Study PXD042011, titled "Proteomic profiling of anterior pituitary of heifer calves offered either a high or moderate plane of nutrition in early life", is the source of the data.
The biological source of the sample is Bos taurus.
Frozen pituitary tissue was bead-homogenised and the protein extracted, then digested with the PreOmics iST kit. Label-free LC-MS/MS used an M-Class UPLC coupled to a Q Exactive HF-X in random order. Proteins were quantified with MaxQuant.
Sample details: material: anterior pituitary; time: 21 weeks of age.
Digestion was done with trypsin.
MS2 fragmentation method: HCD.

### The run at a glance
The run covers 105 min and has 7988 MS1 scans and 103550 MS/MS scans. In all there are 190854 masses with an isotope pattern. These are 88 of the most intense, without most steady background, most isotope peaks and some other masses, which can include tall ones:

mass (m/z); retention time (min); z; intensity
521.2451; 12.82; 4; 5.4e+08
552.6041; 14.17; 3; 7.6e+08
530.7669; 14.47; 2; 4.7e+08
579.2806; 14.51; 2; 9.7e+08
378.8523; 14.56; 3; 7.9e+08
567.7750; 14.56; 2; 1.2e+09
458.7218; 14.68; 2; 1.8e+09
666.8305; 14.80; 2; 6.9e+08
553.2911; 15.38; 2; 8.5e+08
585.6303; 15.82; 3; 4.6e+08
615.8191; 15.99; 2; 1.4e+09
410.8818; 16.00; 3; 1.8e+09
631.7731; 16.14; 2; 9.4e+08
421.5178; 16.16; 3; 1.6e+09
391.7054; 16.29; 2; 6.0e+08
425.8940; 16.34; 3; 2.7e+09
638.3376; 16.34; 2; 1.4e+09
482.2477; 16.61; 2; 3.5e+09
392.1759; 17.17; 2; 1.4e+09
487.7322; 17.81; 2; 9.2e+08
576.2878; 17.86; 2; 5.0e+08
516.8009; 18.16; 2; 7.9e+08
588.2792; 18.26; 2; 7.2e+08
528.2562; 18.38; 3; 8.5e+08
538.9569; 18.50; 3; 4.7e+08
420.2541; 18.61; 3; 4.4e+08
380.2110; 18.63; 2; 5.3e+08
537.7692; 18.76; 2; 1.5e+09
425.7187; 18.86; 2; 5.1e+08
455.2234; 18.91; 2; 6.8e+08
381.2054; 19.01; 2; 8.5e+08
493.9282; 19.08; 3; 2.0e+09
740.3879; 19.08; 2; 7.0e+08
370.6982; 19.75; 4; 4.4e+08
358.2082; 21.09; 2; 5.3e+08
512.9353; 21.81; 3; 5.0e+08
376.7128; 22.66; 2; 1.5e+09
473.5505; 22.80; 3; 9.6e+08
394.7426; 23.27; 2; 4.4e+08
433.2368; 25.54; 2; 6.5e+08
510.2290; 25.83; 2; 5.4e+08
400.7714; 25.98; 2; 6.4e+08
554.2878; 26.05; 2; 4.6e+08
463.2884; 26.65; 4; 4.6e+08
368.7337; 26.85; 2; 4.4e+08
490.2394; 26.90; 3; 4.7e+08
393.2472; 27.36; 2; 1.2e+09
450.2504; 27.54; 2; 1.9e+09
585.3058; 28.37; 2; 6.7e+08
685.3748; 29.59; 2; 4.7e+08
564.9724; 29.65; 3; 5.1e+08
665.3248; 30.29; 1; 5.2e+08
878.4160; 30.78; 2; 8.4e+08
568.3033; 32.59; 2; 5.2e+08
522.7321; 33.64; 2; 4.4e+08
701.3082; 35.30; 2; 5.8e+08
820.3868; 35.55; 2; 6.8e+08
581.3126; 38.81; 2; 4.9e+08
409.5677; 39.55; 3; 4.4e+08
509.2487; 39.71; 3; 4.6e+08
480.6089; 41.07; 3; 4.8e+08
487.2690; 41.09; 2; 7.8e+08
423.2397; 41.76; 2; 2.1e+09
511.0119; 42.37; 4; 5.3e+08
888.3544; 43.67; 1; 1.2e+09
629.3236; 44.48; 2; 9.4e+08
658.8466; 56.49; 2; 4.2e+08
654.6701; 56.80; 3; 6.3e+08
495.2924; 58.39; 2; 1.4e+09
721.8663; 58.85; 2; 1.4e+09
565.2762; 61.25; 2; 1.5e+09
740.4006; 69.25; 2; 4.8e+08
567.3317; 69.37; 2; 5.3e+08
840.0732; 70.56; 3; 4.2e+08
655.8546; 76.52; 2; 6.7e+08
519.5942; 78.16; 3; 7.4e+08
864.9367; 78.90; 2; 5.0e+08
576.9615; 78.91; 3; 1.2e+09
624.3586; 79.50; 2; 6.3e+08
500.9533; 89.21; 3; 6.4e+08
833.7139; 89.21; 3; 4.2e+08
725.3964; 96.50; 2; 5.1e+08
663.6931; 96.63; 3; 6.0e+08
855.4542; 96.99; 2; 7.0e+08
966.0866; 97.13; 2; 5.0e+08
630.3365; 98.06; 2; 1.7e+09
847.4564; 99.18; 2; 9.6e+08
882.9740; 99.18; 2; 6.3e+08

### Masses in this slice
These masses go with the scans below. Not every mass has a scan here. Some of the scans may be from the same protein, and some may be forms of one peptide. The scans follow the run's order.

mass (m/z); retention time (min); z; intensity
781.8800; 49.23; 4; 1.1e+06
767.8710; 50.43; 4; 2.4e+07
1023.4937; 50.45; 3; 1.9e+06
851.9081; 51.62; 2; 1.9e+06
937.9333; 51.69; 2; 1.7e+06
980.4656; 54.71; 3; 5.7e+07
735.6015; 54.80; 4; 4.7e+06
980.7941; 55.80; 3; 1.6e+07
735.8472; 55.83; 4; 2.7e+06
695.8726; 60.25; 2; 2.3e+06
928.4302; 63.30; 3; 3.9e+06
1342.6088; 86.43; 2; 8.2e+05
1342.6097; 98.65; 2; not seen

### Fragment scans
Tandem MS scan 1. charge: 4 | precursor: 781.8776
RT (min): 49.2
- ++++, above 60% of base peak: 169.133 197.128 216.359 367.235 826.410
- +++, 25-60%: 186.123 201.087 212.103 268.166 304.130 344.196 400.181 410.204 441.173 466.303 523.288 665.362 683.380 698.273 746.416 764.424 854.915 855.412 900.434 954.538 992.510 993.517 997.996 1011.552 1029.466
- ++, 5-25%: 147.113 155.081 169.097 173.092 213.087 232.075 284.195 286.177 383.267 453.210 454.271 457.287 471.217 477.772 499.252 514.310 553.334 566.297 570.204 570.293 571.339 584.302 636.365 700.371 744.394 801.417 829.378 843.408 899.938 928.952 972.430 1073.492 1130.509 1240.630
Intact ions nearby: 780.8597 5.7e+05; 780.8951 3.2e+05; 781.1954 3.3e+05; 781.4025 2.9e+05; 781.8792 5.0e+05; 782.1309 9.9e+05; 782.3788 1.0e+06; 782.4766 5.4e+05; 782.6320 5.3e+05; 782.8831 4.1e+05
Ranking:
1. AC(+57.02)K(+57.02)PDLSAETPVFPGNGDEQPLTENPRK 30%
Source protein: Pro-opiomelanocortin (POMC, P01190), if the peptide is right
Assigned peaks: 147.113: y1, 232.075: b2, 477.772: y8++, 514.310: y4, 744.394: y6, 826.410: y15++, 829.378: b7, 899.938: b17++, 900.434: b8, 954.538: y8, 997.996: y18++, 1029.466: b9, 1130.509: b10

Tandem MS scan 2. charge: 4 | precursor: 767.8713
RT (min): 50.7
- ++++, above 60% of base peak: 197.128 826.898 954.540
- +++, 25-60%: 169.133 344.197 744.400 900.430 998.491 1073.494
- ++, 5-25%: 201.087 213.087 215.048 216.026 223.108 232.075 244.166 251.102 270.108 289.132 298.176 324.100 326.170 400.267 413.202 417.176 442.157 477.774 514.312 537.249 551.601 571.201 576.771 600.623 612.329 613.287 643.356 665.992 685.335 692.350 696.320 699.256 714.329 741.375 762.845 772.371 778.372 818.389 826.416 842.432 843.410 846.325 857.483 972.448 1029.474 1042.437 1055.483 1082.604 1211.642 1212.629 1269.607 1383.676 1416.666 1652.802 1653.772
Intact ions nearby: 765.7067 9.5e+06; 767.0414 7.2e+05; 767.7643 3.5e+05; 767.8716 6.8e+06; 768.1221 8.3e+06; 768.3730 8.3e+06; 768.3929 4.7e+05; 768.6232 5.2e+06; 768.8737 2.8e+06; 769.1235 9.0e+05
Ranking:
1. AC(+57.02)KPDLSAETPVFPGN(+0.98)GDEQPLTENPRK 95%
Source protein: Pro-opiomelanocortin (POMC, P01190)
Assigned peaks: 169.133: internal PV-CO, 197.128: internal PV, 201.087: internal AE, 213.087: internal PD, 232.075: b2, 270.108: internal PGN(+0.98), 289.132: internal C(+57.02)K, 298.176: internal TPV, 326.170: internal PDL, 344.197: internal PVF, 400.267: y3, 413.202: b8-H2O++, 417.176: internal FPGN(+0.98), 442.157: internal PGN(+0.98)GD, 477.774: y8++, 514.312: y4, 537.249: b10++, 551.601: y15+++, 571.201: internal PGN(+0.98)GDE, 576.771: b11-H2O++, 600.623: y16+++, 613.287: internal PDLSAE, 643.356: y5, 665.992: y18+++, 685.335: b6, 692.350: y12++, 744.400: y6, 772.371: b7, 778.372: y14++, 818.389: y15-NH3++, 826.898: y15++, 843.410: b8, 857.483: y7, 900.430: y16++, 954.540: y8, 972.448: b9, 998.491: y18++, 1055.483: b10-H2O, 1073.494: b10, 1082.604: y9, 1211.642: y10, 1269.607: b12, 1383.676: y12, 1416.666: b13, 1652.802: y15

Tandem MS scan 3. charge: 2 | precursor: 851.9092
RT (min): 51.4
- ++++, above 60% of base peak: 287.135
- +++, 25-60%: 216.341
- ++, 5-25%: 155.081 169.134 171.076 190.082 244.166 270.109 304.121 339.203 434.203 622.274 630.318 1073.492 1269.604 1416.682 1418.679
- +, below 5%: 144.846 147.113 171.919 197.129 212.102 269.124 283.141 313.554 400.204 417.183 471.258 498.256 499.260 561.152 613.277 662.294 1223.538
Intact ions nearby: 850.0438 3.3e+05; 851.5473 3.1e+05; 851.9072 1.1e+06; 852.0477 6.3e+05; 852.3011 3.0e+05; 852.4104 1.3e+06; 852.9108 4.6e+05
Relative to scan 2, this peptide measures about 1365.65 Da lighter. Shared peaks include scan 2's b10, b12 and b13.
Ranking:
1. AC(+57.02)KPDLSAETPVFPGN 90%
Source protein: Pro-opiomelanocortin (POMC, P01190)
Assigned peaks: 155.081: internal PG, 169.134: internal PV-CO, 190.082: y2, 197.129: internal PV, 269.124: y3-H2O, 270.109: y3-NH3, 287.135: y3, 434.203: y4, 630.318: y6, 1073.492: b10, 1269.604: b12, 1416.682: b13

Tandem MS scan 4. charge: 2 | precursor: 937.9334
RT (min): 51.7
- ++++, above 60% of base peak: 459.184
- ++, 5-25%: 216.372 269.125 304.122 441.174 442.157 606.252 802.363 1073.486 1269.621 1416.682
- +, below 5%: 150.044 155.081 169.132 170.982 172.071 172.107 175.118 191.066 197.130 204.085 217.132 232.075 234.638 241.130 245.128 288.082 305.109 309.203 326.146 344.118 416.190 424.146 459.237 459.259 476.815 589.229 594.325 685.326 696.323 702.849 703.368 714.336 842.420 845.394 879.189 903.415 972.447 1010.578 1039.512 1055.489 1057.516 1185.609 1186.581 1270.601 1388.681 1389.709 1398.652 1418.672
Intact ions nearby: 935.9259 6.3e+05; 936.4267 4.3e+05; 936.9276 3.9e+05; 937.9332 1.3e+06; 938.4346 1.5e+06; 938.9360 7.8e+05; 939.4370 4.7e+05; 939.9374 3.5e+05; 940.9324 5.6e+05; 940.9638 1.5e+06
Compared with scan 3, this peptide measures about 172.05 Da heavier. Recurring here: scan 3's b10, b12 and b13. Moved by the same mass: scan 3's y3 to 459.184 (y5 here), y4 to 606.252 (y6 here), y6 to 802.363 (y8 here).
Ranking:
1. AC(+57.02)KPDLSAETPVFPGNGD 99%
Source protein: Pro-opiomelanocortin (POMC, P01190)
Assigned peaks: 155.081: internal PG, 169.132: internal PV-CO, 172.071: internal GN, 191.066: y2, 197.130: internal PV, 217.132: internal FP-CO, 232.075: b2, 245.128: internal FP, 269.125: internal PGN, 288.082: y3-NH3, 305.109: y3, 326.146: internal PGNG, 344.118: y4-H2O, 416.190: internal FPGN, 441.174: y5-H2O, 442.157: y5-NH3, 459.184: y5, 589.229: y6-NH3, 606.252: y6, 685.326: b6, 802.363: y8, 903.415: y9, 972.447: b9, 1055.489: b10-H2O, 1073.486: b10, 1269.621: b12, 1388.681: a13, 1416.682: b13

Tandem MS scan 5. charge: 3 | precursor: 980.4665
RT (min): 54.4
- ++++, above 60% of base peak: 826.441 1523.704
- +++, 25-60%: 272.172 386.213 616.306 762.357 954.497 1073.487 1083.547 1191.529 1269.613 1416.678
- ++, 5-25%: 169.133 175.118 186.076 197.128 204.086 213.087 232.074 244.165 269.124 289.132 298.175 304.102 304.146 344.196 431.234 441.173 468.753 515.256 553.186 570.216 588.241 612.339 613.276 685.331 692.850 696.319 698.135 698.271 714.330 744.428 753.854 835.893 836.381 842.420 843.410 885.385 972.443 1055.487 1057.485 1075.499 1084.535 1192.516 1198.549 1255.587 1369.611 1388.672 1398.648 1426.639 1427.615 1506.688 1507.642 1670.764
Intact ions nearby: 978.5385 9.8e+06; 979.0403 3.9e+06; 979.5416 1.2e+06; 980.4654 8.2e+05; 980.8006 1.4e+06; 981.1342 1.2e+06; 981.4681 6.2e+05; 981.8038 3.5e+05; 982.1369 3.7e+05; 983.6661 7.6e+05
Compared with scan 4, this peptide measures about 1064.53 Da heavier. The peaks in common include scan 4's b2, b6, b9, b10, b12 and b13. Shifted by that mass: scan 4's y2 to 1255.587 (y11 here), y3 to 1369.611 (y12 here), y5 to 1523.704 (y14 here), y6 to 1670.764 (y15 here).
Ranking:
1. AC(+57.02)KPDLSAETPVFPGNGDEQPLTENPR 99%
Source protein: Pro-opiomelanocortin (POMC, P01190)
Assigned peaks: 169.133: internal PV-CO, 175.118: y1, 197.128: internal PV, 213.087: internal PD, 232.074: b2, 269.124: internal PGN, 272.172: y2, 289.132: internal C(+57.02)K, 298.175: internal TPV, 344.196: internal PVF, 386.213: y3, 441.173: internal PGNGD, 468.753: y8-H2O++, 515.256: y4, 570.216: internal PGNGDE, 616.306: y5, 685.331: b6, 753.854: y14-NH3++, 762.357: y14++, 826.441: y7, 835.893: y15++, 843.410: b8, 954.497: y8, 972.443: b9, 1055.487: b10-H2O, 1057.485: b20++, 1073.487: b10, 1075.499: y20-H2O++, 1083.547: y9, 1198.549: y10, 1255.587: y11, 1269.613: b12, 1369.611: y12, 1398.648: b13-H2O, 1416.678: b13, 1426.639: y13, 1506.688: y14-NH3, 1523.704: y14, 1670.764: y15

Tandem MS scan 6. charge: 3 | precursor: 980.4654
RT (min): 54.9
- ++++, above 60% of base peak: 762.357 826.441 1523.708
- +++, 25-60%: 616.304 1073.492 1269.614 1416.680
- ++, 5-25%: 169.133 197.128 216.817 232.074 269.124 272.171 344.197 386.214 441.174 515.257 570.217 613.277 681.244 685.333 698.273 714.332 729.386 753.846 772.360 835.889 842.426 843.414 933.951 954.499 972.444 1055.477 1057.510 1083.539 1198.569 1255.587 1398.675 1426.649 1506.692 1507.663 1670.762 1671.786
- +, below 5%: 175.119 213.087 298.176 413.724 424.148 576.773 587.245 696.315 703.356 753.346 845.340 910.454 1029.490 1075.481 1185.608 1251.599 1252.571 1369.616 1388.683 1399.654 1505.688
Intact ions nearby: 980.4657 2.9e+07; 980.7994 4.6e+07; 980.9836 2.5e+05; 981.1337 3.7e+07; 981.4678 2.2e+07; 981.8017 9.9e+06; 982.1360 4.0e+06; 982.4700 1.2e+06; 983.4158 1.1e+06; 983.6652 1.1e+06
Same precursor as scan 5. Shared peaks include that scan's y9, y10, y11, y13, y14, y14++, y15 and y15++.
Ranking:
1. AC(+57.02)KPDLSAETPVFPGNGDEQPLTENPR 99%
Source protein: Pro-opiomelanocortin (POMC, P01190)
Assigned peaks: 169.133: internal PV-CO, 175.119: y1, 197.128: internal PV, 213.087: internal PD, 232.074: b2, 269.124: internal PGN, 272.171: y2, 298.176: internal TPV, 344.197: internal PVF, 386.214: y3, 413.724: y7++, 441.174: internal PGNGD, 515.257: y4, 570.217: internal PGNGDE, 576.773: b11-H2O++, 613.277: internal PDLSAE, 616.304: y5, 685.333: b6, 729.386: y6, 753.346: y14-H2O++, 753.846: y14-NH3++, 762.357: y14++, 772.360: b7, 826.441: y7, 835.889: y15++, 933.951: y17++, 954.499: y8, 972.444: b9, 1055.477: b10-H2O, 1073.492: b10, 1083.539: y9, 1198.569: y10, 1251.599: b12-H2O, 1255.587: y11, 1269.614: b12, 1388.683: a13, 1398.675: b13-H2O, 1399.654: b13-NH3, 1416.680: b13, 1426.649: y13, 1505.688: y14-H2O, 1506.692: y14-NH3, 1523.708: y14, 1670.762: y15

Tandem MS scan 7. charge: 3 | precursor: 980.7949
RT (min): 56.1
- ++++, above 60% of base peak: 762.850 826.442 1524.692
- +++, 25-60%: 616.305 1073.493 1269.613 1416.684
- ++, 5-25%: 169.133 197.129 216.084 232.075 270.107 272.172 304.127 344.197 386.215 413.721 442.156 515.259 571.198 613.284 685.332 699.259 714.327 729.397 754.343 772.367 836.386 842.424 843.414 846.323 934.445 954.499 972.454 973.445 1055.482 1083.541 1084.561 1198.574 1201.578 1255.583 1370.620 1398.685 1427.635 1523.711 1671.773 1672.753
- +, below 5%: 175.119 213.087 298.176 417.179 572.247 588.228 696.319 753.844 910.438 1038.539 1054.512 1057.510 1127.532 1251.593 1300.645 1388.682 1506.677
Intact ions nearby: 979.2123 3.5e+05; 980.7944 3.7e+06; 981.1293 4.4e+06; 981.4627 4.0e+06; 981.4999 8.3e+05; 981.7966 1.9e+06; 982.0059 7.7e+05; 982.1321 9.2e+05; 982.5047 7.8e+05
Against scan 5, this peptide measures about 0.99 Da heavier. Shared peaks include scan 5's y3, y4, y5, y7, y8, y9, y10 and y11. Shifted by that mass, divided by the ion's charge: that scan's y12 to 1370.620, y13 to 1427.635, y14 to 1524.692, y14++ to 762.850, y15 to 1671.773.
Ranking:
1. AC(+57.02)KPDLSAETPVFPGN(+0.98)GDEQPLTENPR 99%
Source protein: Pro-opiomelanocortin (POMC, P01190)
Assigned peaks: 169.133: internal PV-CO, 175.119: y1, 197.129: internal PV, 213.087: internal PD, 232.075: b2, 270.107: internal PGN(+0.98), 272.172: y2, 298.176: internal TPV, 344.197: internal PVF, 386.215: y3, 413.721: y7++, 417.179: internal FPGN(+0.98), 442.156: internal PGN(+0.98)GD, 515.259: y4, 571.198: internal PGN(+0.98)GDE, 572.247: b5, 613.284: internal PDLSAE, 616.305: y5, 685.332: b6, 714.327: y13++, 729.397: y6, 753.844: y14-H2O++, 754.343: y14-H2O++ 13C, 762.850: y14++, 772.367: b7, 826.442: y7, 836.386: y15++, 843.414: b8, 934.445: y17++, 954.499: y8, 972.454: b9, 1055.482: b10-H2O, 1073.493: b10, 1083.541: y9, 1198.574: y10, 1251.593: b12-H2O, 1255.583: y11, 1269.613: b12, 1370.620: y12, 1388.682: a13, 1398.685: b13-H2O, 1416.684: b13, 1427.635: y13, 1506.677: y14-H2O, 1524.692: y14, 1671.773: y15

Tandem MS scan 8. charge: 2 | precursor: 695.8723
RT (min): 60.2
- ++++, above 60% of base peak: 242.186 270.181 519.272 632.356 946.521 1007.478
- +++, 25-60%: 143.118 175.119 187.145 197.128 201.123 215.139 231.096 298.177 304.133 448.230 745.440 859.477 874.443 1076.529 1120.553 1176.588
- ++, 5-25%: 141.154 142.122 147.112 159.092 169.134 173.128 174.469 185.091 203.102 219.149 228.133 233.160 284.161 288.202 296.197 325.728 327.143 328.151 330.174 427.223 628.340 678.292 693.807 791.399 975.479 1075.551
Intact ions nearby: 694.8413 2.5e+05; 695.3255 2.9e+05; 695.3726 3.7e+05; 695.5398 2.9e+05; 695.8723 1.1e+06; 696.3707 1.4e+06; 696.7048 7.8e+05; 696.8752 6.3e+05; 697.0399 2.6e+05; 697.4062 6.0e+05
Ranking:
1. LTTESNLLAC(+57.02)IR 99%
Source protein: Pro-opiomelanocortin (POMC, P01190)
Assigned peaks: 175.119: y1, 185.091: internal TT-H2O, 187.145: a2, 197.128: b2-H2O, 203.102: internal TT, 215.139: b2, 228.133: internal NL, 231.096: internal TE, 288.202: y2, 298.177: b3-H2O, 427.223: b4-H2O, 448.230: y3, 519.272: y4, 632.356: y5, 745.440: y6, 859.477: y7, 946.521: y8, 1075.551: y9, 1176.588: y10

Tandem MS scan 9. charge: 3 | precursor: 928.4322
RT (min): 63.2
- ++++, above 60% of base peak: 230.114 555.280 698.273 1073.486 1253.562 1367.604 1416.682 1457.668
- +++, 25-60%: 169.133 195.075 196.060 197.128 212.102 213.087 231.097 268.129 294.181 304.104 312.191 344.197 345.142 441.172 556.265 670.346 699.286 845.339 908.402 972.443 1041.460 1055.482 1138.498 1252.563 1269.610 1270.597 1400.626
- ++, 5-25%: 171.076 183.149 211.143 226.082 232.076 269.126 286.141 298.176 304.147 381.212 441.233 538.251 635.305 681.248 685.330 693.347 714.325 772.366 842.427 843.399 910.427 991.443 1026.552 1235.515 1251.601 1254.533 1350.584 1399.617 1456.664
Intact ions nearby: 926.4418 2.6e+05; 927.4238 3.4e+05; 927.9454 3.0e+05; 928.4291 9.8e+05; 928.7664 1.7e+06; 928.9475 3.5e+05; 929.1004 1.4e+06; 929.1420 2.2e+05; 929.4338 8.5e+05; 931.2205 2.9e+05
Relative to scan 6, this peptide measures about 156.10 Da lighter. The peaks in common include that scan's b2, b6, b7, b9, b10, b12 and b13. Moved by the same mass: scan 6's y3 to 230.114 (y2 here), y7 to 670.346 (y6 here), y14 to 1367.604 (y13 here).
Ranking:
1. AC(+57.02)KPDLSAETPVFPGNGDEQPLTENP 90%
Source protein: Pro-opiomelanocortin (POMC, P01190)
Assigned peaks: 212.102: y2-H2O, 213.087: y2-NH3, 230.114: y2, 232.076: b2, 269.126: internal PGN, 294.181: internal PLT-H2O, 298.176: internal TPV, 312.191: internal PLT, 344.197: internal PVF, 345.142: internal TEN, 441.172: internal PGNGD, 441.233: internal PLTE, 555.280: y5-H2O, 556.265: y5-NH3, 635.305: b12++, 670.346: y6, 685.330: b6, 772.366: b7, 843.399: b8, 910.427: y8-NH3, 972.443: b9, 1055.482: b10-H2O, 1073.486: b10, 1251.601: b12-H2O, 1252.563: b12-NH3, 1253.562: b12-NH3 13C, 1269.610: b12, 1350.584: y13-NH3, 1367.604: y13, 1416.682: b13

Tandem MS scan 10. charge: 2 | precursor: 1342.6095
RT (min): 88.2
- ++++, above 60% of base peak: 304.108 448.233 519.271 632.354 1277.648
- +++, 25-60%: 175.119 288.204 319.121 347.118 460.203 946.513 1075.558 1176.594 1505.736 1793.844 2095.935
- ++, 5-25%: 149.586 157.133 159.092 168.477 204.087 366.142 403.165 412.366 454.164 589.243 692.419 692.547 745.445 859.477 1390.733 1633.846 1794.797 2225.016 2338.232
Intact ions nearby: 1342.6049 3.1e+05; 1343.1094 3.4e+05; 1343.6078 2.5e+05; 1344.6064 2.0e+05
Compared with scan 8, this peptide measures about 1293.47 Da heavier. Shared peaks include scan 8's y3, y4, y5, y6, y7, y8, y9 and y10.
Ranking:
1. WC(+57.02)LESSQC(+57.02)QDLTTESNLLAC(+57.02)IR 99%
Source protein: Pro-opiomelanocortin (POMC, P01190)
Assigned peaks: 159.092: W immonium, 175.119: y1, 288.204: y2, 319.121: a2, 347.118: b2, 403.165: internal C(+57.02)LE, 448.233: y3, 460.203: b3, 519.271: y4, 589.243: b4, 632.354: y5, 745.445: y6, 859.477: y7, 946.513: y8, 1075.558: y9, 1176.594: y10, 1277.648: y11, 1390.733: y12, 1505.736: y13, 1633.846: y14, 1793.844: y15, 2225.016: y19

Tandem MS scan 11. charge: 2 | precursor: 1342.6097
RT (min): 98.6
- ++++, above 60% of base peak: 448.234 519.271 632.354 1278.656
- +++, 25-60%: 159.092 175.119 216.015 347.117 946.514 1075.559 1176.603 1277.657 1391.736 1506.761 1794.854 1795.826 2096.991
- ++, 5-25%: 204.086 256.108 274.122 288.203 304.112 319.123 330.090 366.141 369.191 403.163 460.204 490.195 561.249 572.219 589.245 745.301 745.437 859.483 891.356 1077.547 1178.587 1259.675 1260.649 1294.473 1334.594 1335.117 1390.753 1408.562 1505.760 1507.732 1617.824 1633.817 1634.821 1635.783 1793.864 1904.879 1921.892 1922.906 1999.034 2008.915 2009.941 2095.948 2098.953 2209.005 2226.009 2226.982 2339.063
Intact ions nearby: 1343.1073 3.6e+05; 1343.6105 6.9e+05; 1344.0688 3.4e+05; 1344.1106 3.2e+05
Same precursor as scan 10, but 10 min later. Shared peaks include scan 10's y8, y9, y10, y11, y12, y13, y14 and y15.
Ranking:
1. WC(+57.02)LESSQC(+57.02)QDLTTESNLLAC(+57.02)IR 99%
Source protein: Pro-opiomelanocortin (POMC, P01190)
Assigned peaks: 159.092: W immonium, 175.119: y1, 274.122: internal C(+57.02)L, 288.203: y2, 304.112: internal ESS, 319.123: a2, 347.117: b2, 403.163: internal C(+57.02)LE, 448.234: y3, 460.204: b3, 490.195: internal C(+57.02)LES, 519.271: y4, 561.249: a4, 589.245: b4, 632.354: y5, 745.301: b6-H2O, 745.437: y6, 859.483: y7, 891.356: b7, 946.514: y8, 1075.559: y9, 1176.603: y10, 1277.657: y11, 1278.656: y11 13C, 1294.473: b10, 1390.753: y12, 1505.760: y13, 1506.761: y13 13C, 1633.817: y14, 1634.821: y14 13C, 1793.864: y15, 1904.879: y16-NH3, 1921.892: y16, 2008.915: y17, 2095.948: y18

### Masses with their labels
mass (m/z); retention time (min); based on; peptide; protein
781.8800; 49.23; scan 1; AC(+57.02)K(+57.02)PDLSAETPVFPGNGDEQPLTENPRK (only a guess); POMC, if the peptide is right
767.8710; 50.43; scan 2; AC(+57.02)KPDLSAETPVFPGN(+0.98)GDEQPLTENPRK; POMC
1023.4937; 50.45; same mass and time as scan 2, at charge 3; AC(+57.02)KPDLSAETPVFPGN(+0.98)GDEQPLTENPRK; POMC
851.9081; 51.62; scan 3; AC(+57.02)KPDLSAETPVFPGN; POMC
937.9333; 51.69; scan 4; AC(+57.02)KPDLSAETPVFPGNGD; POMC
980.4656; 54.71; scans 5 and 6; AC(+57.02)KPDLSAETPVFPGNGDEQPLTENPR; POMC
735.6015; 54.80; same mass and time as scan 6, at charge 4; AC(+57.02)KPDLSAETPVFPGNGDEQPLTENPR; POMC
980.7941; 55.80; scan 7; AC(+57.02)KPDLSAETPVFPGN(+0.98)GDEQPLTENPR; POMC
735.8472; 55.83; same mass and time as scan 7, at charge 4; AC(+57.02)KPDLSAETPVFPGN(+0.98)GDEQPLTENPR; POMC
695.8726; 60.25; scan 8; LTTESNLLAC(+57.02)IR; POMC
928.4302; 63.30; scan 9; AC(+57.02)KPDLSAETPVFPGNGDEQPLTENP; POMC
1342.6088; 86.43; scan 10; WC(+57.02)LESSQC(+57.02)QDLTTESNLLAC(+57.02)IR; POMC
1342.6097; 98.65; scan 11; WC(+57.02)LESSQC(+57.02)QDLTTESNLLAC(+57.02)IR; POMC

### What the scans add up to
- Scans 2, 3, 4, 5, 6, 7, 8, 9, 10 and 11: 7 peptides of Pro-opiomelanocortin (POMC, P01190). These scans cover residues 27-76 of its 265 residues. Scan 1 may belong here too.